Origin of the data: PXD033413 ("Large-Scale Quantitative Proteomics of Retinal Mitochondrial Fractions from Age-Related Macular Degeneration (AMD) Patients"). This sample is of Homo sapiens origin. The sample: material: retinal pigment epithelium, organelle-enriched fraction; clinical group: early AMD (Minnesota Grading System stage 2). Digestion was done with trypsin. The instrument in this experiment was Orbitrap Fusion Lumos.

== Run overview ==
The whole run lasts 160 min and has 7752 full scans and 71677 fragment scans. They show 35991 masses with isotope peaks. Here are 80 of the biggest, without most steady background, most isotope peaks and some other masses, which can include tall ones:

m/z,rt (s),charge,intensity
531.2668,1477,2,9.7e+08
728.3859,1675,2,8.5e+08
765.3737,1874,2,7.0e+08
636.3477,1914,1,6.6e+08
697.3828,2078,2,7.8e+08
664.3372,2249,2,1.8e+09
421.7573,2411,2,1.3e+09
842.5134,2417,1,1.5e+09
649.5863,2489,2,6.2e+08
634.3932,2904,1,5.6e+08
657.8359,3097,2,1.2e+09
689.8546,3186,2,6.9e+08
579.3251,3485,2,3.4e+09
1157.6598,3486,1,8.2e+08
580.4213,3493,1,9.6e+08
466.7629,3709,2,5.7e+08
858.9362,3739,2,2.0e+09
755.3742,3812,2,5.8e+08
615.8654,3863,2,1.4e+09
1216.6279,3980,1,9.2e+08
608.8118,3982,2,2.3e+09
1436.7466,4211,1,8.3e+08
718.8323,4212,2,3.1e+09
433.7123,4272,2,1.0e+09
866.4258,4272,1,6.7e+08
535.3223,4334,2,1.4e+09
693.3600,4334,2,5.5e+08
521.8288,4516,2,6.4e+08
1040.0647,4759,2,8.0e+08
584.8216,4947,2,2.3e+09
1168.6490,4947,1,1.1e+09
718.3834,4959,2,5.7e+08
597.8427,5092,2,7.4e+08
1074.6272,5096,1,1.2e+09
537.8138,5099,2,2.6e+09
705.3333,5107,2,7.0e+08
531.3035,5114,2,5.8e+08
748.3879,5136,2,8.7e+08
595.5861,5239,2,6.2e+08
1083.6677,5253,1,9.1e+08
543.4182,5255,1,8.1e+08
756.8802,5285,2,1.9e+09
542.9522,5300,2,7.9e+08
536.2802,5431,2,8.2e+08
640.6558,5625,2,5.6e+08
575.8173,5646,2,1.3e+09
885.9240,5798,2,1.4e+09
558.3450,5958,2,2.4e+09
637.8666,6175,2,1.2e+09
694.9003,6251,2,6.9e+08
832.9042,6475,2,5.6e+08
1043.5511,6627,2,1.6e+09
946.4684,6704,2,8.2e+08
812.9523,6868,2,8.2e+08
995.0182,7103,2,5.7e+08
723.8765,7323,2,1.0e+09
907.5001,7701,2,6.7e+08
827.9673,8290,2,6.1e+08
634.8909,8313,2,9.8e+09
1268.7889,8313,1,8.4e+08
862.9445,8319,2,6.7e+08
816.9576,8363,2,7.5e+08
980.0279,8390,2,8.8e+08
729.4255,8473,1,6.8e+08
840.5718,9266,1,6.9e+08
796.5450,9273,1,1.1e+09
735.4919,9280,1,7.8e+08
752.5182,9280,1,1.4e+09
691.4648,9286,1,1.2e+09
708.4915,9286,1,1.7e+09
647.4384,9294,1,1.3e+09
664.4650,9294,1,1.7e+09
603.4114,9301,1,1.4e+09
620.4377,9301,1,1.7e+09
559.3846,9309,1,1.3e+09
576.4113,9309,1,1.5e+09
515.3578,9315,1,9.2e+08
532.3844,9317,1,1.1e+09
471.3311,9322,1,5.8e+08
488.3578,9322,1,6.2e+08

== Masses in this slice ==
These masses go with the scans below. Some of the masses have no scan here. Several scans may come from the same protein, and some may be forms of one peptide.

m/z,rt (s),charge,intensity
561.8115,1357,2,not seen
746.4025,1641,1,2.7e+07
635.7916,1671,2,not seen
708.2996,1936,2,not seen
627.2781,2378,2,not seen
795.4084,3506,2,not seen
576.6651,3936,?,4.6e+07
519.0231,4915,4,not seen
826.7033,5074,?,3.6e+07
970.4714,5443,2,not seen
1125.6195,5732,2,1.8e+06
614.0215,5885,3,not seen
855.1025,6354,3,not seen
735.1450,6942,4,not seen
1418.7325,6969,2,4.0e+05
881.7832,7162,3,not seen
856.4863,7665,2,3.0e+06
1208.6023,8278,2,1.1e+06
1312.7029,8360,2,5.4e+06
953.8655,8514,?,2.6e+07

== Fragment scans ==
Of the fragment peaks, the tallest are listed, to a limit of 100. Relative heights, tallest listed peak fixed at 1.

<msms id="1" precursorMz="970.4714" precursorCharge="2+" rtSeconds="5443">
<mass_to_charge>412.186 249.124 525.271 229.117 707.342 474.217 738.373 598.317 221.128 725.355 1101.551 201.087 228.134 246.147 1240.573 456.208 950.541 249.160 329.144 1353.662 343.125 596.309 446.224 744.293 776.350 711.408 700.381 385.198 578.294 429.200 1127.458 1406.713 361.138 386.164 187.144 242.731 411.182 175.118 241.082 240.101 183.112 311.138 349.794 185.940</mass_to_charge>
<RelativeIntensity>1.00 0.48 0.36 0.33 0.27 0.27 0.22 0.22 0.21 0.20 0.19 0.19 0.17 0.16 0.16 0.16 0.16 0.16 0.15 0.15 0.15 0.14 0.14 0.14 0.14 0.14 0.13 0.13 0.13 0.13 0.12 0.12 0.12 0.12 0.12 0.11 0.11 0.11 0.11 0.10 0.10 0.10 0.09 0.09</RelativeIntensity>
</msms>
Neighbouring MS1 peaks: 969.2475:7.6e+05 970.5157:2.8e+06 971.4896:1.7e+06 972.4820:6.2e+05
Leading candidate: SGDTLLLLHHGDFSAEEV 90%
Assignments: y10 1127.458; y11 1240.573; y12 1353.662; b4 361.138; b5 474.217; b7 700.381; b9 950.541; b13 1406.713; y2-18 229.117; y4-18 429.200; b4-18 343.125; b5-18 456.208; b14-18(2+) 738.373; a5 446.224

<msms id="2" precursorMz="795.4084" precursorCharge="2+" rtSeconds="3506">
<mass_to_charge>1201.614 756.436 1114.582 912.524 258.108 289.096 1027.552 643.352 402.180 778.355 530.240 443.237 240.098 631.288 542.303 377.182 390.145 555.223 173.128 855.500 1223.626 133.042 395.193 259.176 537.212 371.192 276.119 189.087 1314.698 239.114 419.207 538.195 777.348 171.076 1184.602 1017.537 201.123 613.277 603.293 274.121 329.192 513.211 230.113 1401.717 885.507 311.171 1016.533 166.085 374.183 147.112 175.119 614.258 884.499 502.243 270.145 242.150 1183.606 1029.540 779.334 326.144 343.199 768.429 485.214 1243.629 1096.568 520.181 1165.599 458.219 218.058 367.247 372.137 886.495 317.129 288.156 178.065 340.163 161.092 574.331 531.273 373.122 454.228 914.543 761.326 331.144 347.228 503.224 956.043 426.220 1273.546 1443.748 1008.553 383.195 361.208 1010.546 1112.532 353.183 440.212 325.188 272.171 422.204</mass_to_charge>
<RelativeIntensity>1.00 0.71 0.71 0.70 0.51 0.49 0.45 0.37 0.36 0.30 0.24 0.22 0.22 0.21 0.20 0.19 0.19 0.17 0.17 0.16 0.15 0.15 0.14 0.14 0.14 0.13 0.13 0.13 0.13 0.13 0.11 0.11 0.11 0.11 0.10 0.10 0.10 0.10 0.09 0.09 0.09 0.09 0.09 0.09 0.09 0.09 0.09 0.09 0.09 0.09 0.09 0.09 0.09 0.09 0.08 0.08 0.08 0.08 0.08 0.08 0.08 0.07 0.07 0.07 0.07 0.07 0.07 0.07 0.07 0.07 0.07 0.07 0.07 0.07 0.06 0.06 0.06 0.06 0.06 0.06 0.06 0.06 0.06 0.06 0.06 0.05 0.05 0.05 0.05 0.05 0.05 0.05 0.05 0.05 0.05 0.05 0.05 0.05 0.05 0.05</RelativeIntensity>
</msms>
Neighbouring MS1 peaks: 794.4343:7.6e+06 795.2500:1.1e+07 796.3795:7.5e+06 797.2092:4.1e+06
Leading candidate: TSSLSSDGVLTVNGPR 99%
Assignments: y1 175.119; y2 272.171; y3 329.192; y4 443.237; y5 542.303; y6 643.352; y7 756.436; y8 855.500; y9 912.524; y10 1027.552; y11 1114.582; y12 1201.614; y13 1314.698; y14 1401.717; b2 189.087; b3 276.119; y11-18 1096.568; y12-18 1183.606; b2-18 171.076; b3-18 258.108; b4-18 371.192; b5-18 458.219; a2 161.092; internal SL-28 173.128; internal SL 201.123; internal SSL-18 270.145; internal SSL 288.156; y12-18 isotope 1184.602

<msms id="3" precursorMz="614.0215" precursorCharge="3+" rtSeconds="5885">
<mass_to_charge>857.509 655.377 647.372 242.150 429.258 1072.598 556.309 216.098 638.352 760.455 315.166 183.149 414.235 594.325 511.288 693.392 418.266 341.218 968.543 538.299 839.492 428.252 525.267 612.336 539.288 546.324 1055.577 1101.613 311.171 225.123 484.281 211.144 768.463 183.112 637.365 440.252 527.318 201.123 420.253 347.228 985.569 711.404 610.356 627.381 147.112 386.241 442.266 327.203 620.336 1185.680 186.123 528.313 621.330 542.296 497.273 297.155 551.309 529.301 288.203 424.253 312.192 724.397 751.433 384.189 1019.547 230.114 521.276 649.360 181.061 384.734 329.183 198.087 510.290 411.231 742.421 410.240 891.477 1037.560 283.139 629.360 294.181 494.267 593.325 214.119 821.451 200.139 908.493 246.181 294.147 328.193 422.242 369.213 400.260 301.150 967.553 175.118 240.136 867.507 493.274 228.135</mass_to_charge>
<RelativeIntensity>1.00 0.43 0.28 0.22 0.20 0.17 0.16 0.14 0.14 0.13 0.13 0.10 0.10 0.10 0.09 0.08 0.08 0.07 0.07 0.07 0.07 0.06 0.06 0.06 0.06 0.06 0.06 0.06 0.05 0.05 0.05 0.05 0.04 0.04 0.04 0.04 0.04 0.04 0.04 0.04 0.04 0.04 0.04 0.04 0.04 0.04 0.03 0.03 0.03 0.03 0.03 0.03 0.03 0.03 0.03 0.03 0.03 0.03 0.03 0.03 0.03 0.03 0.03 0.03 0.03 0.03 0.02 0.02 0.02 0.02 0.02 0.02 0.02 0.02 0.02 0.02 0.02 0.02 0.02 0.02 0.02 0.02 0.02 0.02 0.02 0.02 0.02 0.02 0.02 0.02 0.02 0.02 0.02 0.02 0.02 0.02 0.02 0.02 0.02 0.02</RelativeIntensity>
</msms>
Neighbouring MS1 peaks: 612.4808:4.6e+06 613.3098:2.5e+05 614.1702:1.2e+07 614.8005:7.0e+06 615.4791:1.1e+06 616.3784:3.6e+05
Leading candidate: LQVTNVLSQPLTQATVK 99%
Assignments: y1 147.112; y2 246.181; y3 347.228; y4 418.266; y5 546.324; y6 647.372; y7 760.455; y8 857.509; y8(2+) 429.258; y9 985.569; y10 1072.598; y11 1185.680; b2 242.150; b3 341.218; b4 442.266; b5 556.309; b6 655.377; b7 768.463; y4-17(2+) 201.123; y5-18 528.313; y5-17 529.301; y6-18 629.360; y8-18 839.492; y8-18(2+) 420.253; y9-18 967.553; y9-17 968.543; y9-18(2+) 484.281; y10-17 1055.577; b2-17 225.123; b4-18 424.253; b5-18 538.299; b6-18 637.365; b6-17 638.352; b7-17 751.433; a6 627.381; internal PL-28 183.149; internal NV-28 186.123; internal TN-18 198.087; internal QV-28 200.139; internal PL 211.144; internal NV 214.119; internal TN 216.098; internal QV 228.135; internal TQ 230.114; internal TQA-18 283.139; internal PLT-18 294.181; internal VTN-18 297.155; internal TQA 301.150; internal QVT-18 311.171; internal PLT 312.192; internal VTN 315.166; internal NVL 327.203; internal QVT 329.183; internal VTNV 414.235; internal TNVL 428.252; internal QPLT 440.252; internal PLTQA 511.288; internal PLTQAT 612.336

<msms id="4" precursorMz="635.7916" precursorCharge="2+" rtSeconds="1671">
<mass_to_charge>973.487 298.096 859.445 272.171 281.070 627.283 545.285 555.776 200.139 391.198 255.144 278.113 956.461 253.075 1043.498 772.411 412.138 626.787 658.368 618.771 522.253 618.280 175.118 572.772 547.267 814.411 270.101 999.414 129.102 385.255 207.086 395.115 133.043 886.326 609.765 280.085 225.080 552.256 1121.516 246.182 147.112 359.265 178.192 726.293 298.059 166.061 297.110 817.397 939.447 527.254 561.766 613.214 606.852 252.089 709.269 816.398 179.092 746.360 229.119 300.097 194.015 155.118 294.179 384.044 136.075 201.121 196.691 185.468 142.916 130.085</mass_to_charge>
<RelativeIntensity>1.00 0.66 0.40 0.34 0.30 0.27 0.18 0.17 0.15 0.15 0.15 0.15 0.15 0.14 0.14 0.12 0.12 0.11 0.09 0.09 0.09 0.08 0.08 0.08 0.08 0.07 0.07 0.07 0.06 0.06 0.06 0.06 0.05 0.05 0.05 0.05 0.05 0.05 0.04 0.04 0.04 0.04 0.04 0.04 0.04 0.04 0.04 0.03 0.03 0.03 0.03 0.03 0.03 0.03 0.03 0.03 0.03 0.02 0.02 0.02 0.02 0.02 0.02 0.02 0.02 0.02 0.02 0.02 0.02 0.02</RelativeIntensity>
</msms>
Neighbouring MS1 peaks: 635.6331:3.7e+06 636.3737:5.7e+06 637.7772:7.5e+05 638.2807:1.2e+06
Leading candidate: C(cam)HNSNIC(cam)IPR 99%
Assignments: y1 175.118; y2 272.171; y3 385.255; y4 545.285; y5 658.368; y6 772.411; y7 859.445; y8 973.487; y9(2+) 555.776; b2 298.096; b3 412.138; b5 613.214; b6 726.293; b7 886.326; b8 999.414; y2-17 255.144; y8-17 956.461; y9-17(2+) 547.267; b2-18 280.085; b3-17 395.115; b6-17 709.269; a1 133.043; a2 270.101; prec-18(2+) 626.787; prec-17(2+) 627.283

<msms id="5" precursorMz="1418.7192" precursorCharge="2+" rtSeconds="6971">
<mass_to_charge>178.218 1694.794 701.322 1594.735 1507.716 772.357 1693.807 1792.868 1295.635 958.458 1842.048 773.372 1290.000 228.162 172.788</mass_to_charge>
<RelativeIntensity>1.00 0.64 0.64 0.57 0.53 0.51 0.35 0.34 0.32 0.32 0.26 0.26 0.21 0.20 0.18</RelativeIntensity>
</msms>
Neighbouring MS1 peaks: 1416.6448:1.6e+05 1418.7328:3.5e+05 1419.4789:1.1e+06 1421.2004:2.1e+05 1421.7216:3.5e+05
Leading candidate: TATSLAEGLSLVVSPDSIHSVAPENEGR 90%
Assignments: y6 701.322; y7 772.357; y9 958.458; y12 1295.635; y14 1507.716; y15 1594.735; y16 1693.807; y17 1792.868

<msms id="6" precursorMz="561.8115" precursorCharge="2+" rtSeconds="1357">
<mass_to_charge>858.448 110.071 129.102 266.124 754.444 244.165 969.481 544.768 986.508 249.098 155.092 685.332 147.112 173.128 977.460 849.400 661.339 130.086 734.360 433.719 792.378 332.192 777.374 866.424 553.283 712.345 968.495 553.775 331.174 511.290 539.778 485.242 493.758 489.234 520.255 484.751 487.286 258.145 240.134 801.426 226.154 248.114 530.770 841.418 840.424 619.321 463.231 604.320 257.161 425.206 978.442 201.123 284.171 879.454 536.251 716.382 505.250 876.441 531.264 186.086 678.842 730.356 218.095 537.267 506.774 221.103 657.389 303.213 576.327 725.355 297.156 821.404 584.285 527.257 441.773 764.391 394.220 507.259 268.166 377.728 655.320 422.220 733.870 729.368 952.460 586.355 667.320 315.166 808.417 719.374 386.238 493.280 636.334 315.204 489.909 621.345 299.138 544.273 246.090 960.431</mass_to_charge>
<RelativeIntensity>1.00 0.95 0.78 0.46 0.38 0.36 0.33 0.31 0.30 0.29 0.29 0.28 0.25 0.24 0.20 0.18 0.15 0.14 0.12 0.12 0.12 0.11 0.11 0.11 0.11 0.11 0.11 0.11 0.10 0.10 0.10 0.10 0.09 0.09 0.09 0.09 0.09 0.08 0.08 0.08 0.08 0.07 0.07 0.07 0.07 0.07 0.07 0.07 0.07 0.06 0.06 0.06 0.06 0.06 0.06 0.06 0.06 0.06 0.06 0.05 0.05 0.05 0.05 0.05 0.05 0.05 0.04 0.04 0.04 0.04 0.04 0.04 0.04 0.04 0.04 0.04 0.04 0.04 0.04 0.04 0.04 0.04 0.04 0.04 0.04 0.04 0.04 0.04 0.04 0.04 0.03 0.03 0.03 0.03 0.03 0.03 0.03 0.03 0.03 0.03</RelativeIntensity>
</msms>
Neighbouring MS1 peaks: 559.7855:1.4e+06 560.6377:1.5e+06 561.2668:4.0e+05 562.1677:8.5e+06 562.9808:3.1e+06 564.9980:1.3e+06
Leading candidate: (pyro)-EEKPAVTAAPK 35%; another sequence or form 65%
Assignments: y1 147.112; y2 244.165; y3 315.204; y4 386.238; y5 487.286; y6 586.355; y7 657.389; y8 754.444; y8(2+) 377.728; y9(2+) 441.773; b5 537.267; b6 636.334; b8 808.417; b9 879.454; y1-18 129.102; y1-17 130.086; y2-18 226.154; b7-18 719.374

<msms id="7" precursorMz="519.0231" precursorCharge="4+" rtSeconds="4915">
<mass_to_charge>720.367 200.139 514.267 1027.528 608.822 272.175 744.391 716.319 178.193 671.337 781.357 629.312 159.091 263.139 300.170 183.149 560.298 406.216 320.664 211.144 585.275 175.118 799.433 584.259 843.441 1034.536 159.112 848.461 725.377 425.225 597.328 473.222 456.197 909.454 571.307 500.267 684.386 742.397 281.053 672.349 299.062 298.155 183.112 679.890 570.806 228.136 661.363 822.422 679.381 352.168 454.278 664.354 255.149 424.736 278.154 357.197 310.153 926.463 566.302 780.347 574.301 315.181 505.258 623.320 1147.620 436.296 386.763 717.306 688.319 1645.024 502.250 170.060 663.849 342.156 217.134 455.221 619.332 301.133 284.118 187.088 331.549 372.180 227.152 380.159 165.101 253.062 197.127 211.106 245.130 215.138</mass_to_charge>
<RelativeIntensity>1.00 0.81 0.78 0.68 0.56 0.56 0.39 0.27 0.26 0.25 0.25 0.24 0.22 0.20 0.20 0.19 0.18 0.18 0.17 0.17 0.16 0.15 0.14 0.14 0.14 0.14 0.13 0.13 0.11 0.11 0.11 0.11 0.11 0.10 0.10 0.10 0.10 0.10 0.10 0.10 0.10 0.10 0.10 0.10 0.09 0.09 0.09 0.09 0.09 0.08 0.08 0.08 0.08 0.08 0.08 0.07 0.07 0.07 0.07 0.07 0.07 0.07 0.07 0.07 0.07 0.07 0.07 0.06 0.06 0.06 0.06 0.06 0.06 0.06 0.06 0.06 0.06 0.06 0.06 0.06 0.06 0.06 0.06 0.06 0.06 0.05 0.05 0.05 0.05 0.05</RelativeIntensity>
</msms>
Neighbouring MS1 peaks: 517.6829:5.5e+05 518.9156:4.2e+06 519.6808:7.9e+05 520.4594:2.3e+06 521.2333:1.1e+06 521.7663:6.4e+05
Leading candidate: AVYHNMPLIWKPGYLDR 99%
Assignments: y1 175.118; y4 566.302; y5 623.320; y6 720.367; y7 848.461; y7(2+) 424.736; y8 1034.536; y9 1147.620; y11(2+) 679.381; b5 585.275; b6 716.319; b8 926.463; y6-17(2+) 352.168; b8-17(2+) 455.221; a6 688.319; W immonium 159.091

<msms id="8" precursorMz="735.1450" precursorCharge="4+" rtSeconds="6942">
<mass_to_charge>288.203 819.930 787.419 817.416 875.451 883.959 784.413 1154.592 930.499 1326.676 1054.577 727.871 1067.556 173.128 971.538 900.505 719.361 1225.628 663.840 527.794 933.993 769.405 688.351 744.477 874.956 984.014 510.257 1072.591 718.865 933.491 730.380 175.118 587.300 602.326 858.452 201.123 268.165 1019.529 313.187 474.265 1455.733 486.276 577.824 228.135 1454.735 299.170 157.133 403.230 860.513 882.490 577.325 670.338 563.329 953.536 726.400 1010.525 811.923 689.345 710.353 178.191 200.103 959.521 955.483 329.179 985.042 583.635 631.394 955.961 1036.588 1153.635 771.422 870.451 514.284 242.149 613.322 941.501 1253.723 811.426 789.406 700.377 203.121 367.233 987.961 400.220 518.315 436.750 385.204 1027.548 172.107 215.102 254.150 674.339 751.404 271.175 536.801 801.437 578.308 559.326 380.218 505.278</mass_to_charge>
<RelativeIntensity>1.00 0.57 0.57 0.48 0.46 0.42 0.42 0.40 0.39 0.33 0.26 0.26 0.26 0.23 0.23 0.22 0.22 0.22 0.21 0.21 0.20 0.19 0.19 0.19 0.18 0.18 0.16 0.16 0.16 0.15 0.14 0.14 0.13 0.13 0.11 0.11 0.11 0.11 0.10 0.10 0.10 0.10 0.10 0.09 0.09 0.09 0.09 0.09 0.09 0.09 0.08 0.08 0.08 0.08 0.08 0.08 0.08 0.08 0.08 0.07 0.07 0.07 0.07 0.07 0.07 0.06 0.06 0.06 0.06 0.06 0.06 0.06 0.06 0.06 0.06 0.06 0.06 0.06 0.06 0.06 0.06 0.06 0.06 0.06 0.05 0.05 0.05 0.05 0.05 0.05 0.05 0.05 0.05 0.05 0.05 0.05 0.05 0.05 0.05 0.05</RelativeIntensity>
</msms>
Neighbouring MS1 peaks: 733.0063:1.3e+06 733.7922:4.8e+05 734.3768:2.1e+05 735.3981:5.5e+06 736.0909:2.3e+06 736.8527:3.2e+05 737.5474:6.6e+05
Leading candidate: LSKEETVLATVQALQTASHLSQQADLR 99%
Assignments: y1 175.118; y2 288.203; y3 403.230; y4 474.265; y5 602.326; y6 730.380; y7 817.416; y8 930.499; y9 1067.556; y10 1154.592; y11 1225.628; y11(2+) 613.322; y12 1326.676; y12(2+) 663.840; y13 1454.735; y13(2+) 727.871; y14(2+) 784.413; y15(2+) 819.930; y16(2+) 883.959; y17(2+) 933.491; y18(2+) 984.014; y19(2+) 1019.529; y24(3+) 870.451; b2 201.123; b5 587.300; b6 688.351; b7 787.419; b8 900.505; b9 971.538; b9(2+) 486.276; b10 1072.591; b10(2+) 536.801; y2-17 271.175; y13-18(2+) 718.865; y13-17(2+) 719.361; y15-17(2+) 811.426; y16-18(2+) 874.956; y16-17(2+) 875.451; y19-18(2+) 1010.525; b6-18 670.338; b7-18 769.405; b7-18(2+) 385.204; b8-18 882.490; b9-18 953.536; b10-18 1054.577; b10-18(2+) 527.794; b11-18 1153.635; b11-18(2+) 577.325; b11-17(2+) 577.824; a2 173.128; internal QA-28 172.107; internal QA 200.103; internal VQ 228.135; internal LQ 242.149; internal VQA 299.170; internal QAL 313.187; internal TVQ 329.179; internal ATVQ 400.220; y15-17(2+) isotope 811.923; y17(2+) isotope 933.993; y13 isotope 1455.733

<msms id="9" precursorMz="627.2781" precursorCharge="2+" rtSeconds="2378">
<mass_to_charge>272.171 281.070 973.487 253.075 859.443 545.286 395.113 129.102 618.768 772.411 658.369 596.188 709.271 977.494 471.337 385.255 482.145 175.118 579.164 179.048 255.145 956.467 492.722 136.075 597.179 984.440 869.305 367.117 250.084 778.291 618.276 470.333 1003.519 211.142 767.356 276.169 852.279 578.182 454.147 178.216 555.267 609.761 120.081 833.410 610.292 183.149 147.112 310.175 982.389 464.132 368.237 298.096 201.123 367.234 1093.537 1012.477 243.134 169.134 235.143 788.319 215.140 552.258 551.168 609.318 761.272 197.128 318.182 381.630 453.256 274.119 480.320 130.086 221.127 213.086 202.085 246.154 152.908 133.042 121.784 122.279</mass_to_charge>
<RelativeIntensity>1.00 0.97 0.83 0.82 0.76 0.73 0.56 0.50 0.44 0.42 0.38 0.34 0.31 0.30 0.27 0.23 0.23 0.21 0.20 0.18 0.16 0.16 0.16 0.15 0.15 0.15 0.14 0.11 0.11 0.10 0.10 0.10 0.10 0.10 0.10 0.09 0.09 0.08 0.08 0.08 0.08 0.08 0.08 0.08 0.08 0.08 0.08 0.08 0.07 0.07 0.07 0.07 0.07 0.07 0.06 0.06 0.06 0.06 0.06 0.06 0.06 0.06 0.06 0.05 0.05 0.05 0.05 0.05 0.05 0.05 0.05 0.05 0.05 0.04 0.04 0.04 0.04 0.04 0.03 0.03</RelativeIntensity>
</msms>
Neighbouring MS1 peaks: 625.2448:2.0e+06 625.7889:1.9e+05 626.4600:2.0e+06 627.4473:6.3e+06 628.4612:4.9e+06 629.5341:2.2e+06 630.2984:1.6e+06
Compared with scan 4, the neutral mass is about 17.03 Da lighter. Shared peaks include that scan's b2, y1, y2, y3, y4, y5, y6 and y7. Shifted by that mass: scan 4's b3 to 395.113, b5 to 596.188, b6 to 709.271, b7 to 869.305, b8 to 982.389.
Leading candidate: C(cam)HN(-nh3)SNIC(cam)IPR 55%; another sequence or form 45%
Assignments: y1 175.118; y2 272.171; y3 385.255; y4 545.286; y5 658.369; y6 772.411; y7 859.443; y8 956.467; b2 298.096; b3 395.113; b4 482.145; b5 596.188; b6 709.271; b7 869.305; b8 982.389; y2-17 255.145; b4-18 464.132; b5-18 578.182; b5-17 579.164; b7-17 852.279; a1 133.042; a3 367.117; a4 454.147; prec-18(2+) 618.276; prec-17(2+) 618.768; internal IP-28 183.149; internal IP 211.142

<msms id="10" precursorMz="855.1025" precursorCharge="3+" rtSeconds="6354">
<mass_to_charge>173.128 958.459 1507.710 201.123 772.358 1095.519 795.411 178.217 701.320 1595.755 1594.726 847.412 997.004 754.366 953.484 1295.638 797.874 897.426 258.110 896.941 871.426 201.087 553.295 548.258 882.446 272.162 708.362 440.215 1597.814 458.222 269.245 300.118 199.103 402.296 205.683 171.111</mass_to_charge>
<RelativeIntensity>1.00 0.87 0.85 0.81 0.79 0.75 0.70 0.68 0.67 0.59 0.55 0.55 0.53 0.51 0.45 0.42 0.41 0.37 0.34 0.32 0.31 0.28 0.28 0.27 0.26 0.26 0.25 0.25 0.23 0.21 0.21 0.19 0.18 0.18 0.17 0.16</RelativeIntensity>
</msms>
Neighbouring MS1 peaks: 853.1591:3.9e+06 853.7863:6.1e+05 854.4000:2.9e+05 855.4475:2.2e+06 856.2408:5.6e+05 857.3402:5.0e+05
Against scan 5, this peptide measures about 273.14 Da lighter. Shared peaks include that scan's y6, y7, y9, y12, y14 and y15.
Leading candidate: SLAEGLSLVVSPDSIHSVAPENEGR 99%
Assignments: y6 701.320; y7 772.358; y8 871.426; y9 958.459; y10 1095.519; y10(2+) 548.258; y12 1295.638; y14 1507.710; y14(2+) 754.366; y15 1594.726; y15(2+) 797.874; y16(2+) 847.412; y17(2+) 896.941; y18(2+) 953.484; y19(2+) 997.004; b2 201.123; b3 272.162; b5 458.222; b5-18 440.215; b6-18 553.295; a2 173.128; internal GL 171.111; internal AE 201.087; internal AEG 258.110; internal SPD 300.118

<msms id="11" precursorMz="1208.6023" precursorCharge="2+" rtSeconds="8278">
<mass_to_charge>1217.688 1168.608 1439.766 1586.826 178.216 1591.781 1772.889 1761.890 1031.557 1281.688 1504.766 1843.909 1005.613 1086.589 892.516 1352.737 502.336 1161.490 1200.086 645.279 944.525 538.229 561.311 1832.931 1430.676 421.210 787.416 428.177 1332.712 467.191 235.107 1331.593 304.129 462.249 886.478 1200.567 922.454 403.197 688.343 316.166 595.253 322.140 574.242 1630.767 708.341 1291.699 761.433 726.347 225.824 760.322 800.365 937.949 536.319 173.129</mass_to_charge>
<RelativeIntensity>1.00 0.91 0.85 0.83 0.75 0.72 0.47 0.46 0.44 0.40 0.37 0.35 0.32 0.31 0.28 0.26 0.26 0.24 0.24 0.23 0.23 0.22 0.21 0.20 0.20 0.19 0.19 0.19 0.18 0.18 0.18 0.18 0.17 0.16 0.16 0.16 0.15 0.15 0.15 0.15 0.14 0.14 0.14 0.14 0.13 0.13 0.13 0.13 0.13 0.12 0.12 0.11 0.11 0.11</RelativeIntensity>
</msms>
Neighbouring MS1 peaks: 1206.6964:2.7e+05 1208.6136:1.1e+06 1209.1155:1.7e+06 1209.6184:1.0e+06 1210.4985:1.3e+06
Leading candidate: VSFSYAGLSGDDPDLGPAHVVTVI 90%
Assignments: y9 892.516; y10 1005.613; y12 1217.688; y13 1332.712; y15 1504.766; y16 1591.781; y18 1761.890; y19 1832.931; b4 421.210; b3-18 316.166; b4-18 403.197; prec-17(2+) 1200.086; internal SFS-18 304.129; internal SFS 322.140

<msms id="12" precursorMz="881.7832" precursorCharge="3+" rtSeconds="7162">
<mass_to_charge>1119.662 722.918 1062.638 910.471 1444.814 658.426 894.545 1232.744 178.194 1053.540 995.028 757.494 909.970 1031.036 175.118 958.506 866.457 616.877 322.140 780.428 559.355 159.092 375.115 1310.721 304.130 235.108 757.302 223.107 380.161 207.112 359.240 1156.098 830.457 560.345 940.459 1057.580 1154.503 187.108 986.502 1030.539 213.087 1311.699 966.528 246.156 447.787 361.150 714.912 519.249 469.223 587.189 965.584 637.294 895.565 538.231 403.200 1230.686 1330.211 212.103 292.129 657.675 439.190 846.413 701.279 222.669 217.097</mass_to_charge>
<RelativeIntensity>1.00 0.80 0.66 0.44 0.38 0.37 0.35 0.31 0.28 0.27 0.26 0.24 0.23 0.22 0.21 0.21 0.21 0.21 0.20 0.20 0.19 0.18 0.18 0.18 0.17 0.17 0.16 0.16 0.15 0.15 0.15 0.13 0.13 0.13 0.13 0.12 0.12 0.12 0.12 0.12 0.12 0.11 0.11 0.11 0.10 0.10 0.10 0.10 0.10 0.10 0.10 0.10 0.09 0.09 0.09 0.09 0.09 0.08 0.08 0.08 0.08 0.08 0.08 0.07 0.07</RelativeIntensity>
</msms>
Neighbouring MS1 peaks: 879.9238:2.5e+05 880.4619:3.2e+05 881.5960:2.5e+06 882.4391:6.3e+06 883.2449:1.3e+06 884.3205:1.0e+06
Compared with scan 11, the neutral mass is about 227.14 Da heavier. Shifted by that mass: scan 11's y9 to 1119.662 (y11 here), y10 to 1232.744 (y12 here), y12 to 1444.814 (y14 here).
Leading candidate: VSFSYAGLSGDDPDLGPAHVVTVIAR 99%
Assignments: y1 175.118; y2 246.156; y3 359.240; y5 559.355; y6 658.426; y7 757.494; y8 894.545; y8(2+) 447.787; y9 965.584; y10 1062.638; y11 1119.662; y11(2+) 560.345; y12 1232.744; y12(2+) 616.877; y14 1444.814; y14(2+) 722.918; y15(2+) 780.428; y17(2+) 866.457; y18(2+) 909.970; y19(2+) 966.528; y20(2+) 995.028; y21(2+) 1030.539; b2 187.108; y20-17(2+) 986.502; b4-18 403.200; b6-18 637.294; internal SF-28 207.112; internal DP 213.087; internal SF-18 217.097; internal SF 235.108; internal YAG 292.129; internal SFS-18 304.130; internal SFS 322.140; internal SGDD 375.115; y18(2+) isotope 910.471; y21(2+) isotope 1031.036

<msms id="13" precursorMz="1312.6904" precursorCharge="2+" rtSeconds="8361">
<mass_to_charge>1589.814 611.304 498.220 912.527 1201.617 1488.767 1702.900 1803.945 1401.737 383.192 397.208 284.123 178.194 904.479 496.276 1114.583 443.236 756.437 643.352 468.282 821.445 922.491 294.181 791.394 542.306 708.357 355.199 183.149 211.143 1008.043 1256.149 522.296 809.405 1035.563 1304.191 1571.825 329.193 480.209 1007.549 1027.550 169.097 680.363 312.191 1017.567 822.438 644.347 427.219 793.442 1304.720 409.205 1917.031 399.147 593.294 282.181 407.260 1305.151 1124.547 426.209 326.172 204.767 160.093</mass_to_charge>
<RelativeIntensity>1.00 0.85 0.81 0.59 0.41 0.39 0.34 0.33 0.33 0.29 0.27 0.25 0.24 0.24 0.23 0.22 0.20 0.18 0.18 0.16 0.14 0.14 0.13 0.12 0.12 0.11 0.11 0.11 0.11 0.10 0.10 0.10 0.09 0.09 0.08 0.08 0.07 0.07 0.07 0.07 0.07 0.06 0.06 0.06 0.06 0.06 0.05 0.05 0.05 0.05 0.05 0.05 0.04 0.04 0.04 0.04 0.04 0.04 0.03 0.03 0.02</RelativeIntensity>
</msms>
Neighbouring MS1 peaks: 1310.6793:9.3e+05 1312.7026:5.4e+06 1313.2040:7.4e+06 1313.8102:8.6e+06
Compared with scan 2, the neutral mass is about 1034.56 Da heavier. Shared peaks include scan 2's y5, y6, y7, y9, y10, y11, y12 and y14.
Leading candidate: IPADVDPLTITSSLSSDGVLTVNGPR 99%
Assignments: y3 329.193; y4 443.236; y5 542.306; y6 643.352; y7 756.437; y9 912.527; y10 1027.550; y11 1114.583; y12 1201.617; y14 1401.737; y15 1488.767; y16 1589.814; y17 1702.900; y18 1803.945; y19 1917.031; y20(2+) 1007.549; y25(2+) 1256.149; b2 211.143; b3 282.181; b4 397.208; b5 496.276; b6 611.304; b7 708.357; b8 821.445; b9 922.491; b10 1035.563; y4-17 426.209; b6-18 593.294; b9-18 904.479; b10-18 1017.567; a2 183.149; a5 468.282; a7 680.363; a8 793.442; prec-17(2+) 1304.191; internal PA 169.097; internal PAD 284.123; internal PLT-18 294.181; internal PLT 312.191; internal DPL 326.172; internal PADV 383.192; internal DPLT 427.219; internal PADVD 498.220; y20(2+) isotope 1008.043

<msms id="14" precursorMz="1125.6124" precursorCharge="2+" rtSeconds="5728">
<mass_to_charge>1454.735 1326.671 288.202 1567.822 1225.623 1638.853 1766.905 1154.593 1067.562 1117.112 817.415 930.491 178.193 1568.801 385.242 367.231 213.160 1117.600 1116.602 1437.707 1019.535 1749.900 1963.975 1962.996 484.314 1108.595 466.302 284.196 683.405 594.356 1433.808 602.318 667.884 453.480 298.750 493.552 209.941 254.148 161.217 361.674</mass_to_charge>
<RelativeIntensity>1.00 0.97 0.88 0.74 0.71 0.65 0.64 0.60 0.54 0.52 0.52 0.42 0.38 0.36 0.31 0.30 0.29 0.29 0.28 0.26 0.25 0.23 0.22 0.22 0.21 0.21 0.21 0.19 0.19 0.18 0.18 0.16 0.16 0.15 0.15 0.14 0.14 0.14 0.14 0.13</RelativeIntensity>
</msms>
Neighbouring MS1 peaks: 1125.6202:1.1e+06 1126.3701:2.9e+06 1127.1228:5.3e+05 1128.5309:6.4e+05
Compared with scan 8, the neutral mass is about 687.34 Da lighter. Recurring here: scan 8's y7, y8, y9, y10, y11, y12, y13 and y19(2+). Shifted by that mass: scan 8's b8 to 213.160 (b2 here), b9 to 284.196 (b3 here), b10 to 385.242 (b4 here).
Leading candidate: VLATVQALQTASHLSQQADLR 99%
Assignments: y2 288.202; y5 602.318; y7 817.415; y8 930.491; y9 1067.562; y10 1154.593; y11 1225.623; y12 1326.671; y13 1454.735; y14 1567.822; y15 1638.853; y16 1766.905; y19(2+) 1019.535; b2 213.160; b3 284.196; b4 385.242; b5 484.314; b7 683.405; b14 1433.808; b19 1962.996; y13-17 1437.707; y16-17 1749.900; b4-18 367.231; b5-18 466.302; b6-18 594.356; prec-18(2+) 1116.602; prec-17(2+) 1117.112

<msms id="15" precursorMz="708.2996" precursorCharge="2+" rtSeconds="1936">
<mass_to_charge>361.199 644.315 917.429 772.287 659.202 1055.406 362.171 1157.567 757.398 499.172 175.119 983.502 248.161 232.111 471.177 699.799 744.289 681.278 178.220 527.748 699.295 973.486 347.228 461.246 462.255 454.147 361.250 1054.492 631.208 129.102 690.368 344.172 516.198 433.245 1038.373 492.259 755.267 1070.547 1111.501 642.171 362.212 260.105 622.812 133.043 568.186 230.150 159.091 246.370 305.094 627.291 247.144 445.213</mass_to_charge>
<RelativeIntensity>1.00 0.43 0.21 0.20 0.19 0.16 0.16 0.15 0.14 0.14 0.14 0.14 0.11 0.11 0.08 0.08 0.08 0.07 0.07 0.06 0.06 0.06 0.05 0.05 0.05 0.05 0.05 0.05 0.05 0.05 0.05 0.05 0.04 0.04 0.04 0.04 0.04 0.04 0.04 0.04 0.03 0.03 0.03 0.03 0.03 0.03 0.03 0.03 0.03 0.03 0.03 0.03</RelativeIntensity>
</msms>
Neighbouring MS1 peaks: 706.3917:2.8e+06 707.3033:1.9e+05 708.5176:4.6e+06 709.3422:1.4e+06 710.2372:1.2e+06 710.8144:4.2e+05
Leading candidate: C(cam)GSGHC(cam)IPADWR 99%
Assignments: y1 175.119; y2 361.199; y5 644.315; y6 757.398; y7 917.429; y8 1054.492; y8(2+) 527.748; y9 1111.501; b3 305.094; b5 499.172; b6 659.202; b7 772.287; b10 1055.406; y2-17 344.172; y5-17 627.291; a1 133.043; a5 471.177; a6 631.208; a7 744.289; prec-18(2+) 699.295; W immonium 159.091; prec-18(2+) isotope 699.799

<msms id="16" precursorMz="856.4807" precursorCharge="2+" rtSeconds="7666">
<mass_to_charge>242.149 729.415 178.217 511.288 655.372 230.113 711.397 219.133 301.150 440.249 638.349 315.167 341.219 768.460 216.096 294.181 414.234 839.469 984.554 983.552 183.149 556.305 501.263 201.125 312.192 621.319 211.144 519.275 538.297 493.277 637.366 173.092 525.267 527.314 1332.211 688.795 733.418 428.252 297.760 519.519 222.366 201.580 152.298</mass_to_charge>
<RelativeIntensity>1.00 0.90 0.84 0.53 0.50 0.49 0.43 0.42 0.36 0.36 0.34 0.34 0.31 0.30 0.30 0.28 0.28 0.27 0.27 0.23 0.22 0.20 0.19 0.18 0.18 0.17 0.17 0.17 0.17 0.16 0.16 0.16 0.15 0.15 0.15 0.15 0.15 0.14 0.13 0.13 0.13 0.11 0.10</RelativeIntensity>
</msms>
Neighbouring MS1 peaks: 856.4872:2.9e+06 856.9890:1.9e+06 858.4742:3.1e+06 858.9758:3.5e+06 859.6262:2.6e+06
Compared with scan 3, the neutral mass is about 128.10 Da lighter. Shared peaks include scan 3's b2, b3, b5, b6 and b7. Shifted by that mass: that scan's y3 to 219.133 (y2 here), y6 to 519.275 (y5 here), y8 to 729.415 (y7 here).
Leading candidate: LQVTNVLSQPLTQATV 99%
Assignments: y2 219.133; y5 519.275; y7 729.415; b2 242.149; b3 341.219; b5 556.305; b6 655.372; b7 768.460; b9 983.552; y2-18 201.125; y5-18 501.263; y7-18 711.397; y8-18 839.469; b5-18 538.297; b6-18 637.366; b6-17 638.349; internal AT 173.092; internal PL-28 183.149; internal PL 211.144; internal TN 216.096; internal TQ 230.113; internal PLT-18 294.181; internal TQA 301.150; internal PLT 312.192; internal VTN 315.167; internal VTNV 414.234; internal TNVL 428.252; internal QPLT 440.249; internal PLTQA 511.288; b9 isotope 984.554

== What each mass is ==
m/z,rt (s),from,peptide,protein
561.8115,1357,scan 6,(pyro)-EEKPAVTAAPK (only a guess),"CRYAB, if the peptide is right"
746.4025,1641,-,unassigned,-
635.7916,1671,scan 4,C(cam)HNSNIC(cam)IPR,LRP2
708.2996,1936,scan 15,C(cam)GSGHC(cam)IPADWR,LRP2
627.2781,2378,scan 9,C(cam)HN(-nh3)SNIC(cam)IPR (uncertain),"LRP2, if the peptide is right"
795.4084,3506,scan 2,TSSLSSDGVLTVNGPR,CRYAB
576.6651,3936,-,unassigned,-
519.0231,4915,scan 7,AVYHNMPLIWKPGYLDR,MRPS27
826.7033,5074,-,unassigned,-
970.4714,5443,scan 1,SGDTLLLLHHGDFSAEEV,TMEM43
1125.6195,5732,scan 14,VLATVQALQTASHLSQQADLR,RPN2
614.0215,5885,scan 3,LQVTNVLSQPLTQATVK,RPN2
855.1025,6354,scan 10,SLAEGLSLVVSPDSIHSVAPENEGR,TMEM43
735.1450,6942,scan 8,LSKEETVLATVQALQTASHLSQQADLR,RPN2
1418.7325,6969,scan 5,TATSLAEGLSLVVSPDSIHSVAPENEGR,TMEM43
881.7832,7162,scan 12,VSFSYAGLSGDDPDLGPAHVVTVIAR,TMEM43
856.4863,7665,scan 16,LQVTNVLSQPLTQATV,RPN2
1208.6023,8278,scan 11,VSFSYAGLSGDDPDLGPAHVVTVI,TMEM43
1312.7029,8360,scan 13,IPADVDPLTITSSLSSDGVLTVNGPR,CRYAB
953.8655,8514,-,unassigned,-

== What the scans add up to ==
- Scans 1, 5, 10, 11 and 12: 5 peptides of Transmembrane protein 43 (TMEM43, Q9BTV4). These scans cover residues 60-87, 241-266 and 279-296 of its 400 residues.
- Scans 2 and 13: 2 peptides of Alpha-crystallin B chain (CRYAB, P02511). These scans cover residues 124-149 of its 175 residues. Scan 6 may belong here too.
- Scans 3, 8, 14 and 16: 4 peptides of Dolichyl-diphosphooligosaccharide--protein glycosyltransferase subunit 2 (RPN2, P04844). These scans cover residues 152-178 and 290-306 of its 631 residues.
- Scans 4 and 15: 2 peptides of Low-density lipoprotein receptor-related protein 2 (LRP2, P98164). These scans cover residues 35-46 and 2829-2838 of its 4655 residues. Scan 9 may belong here too.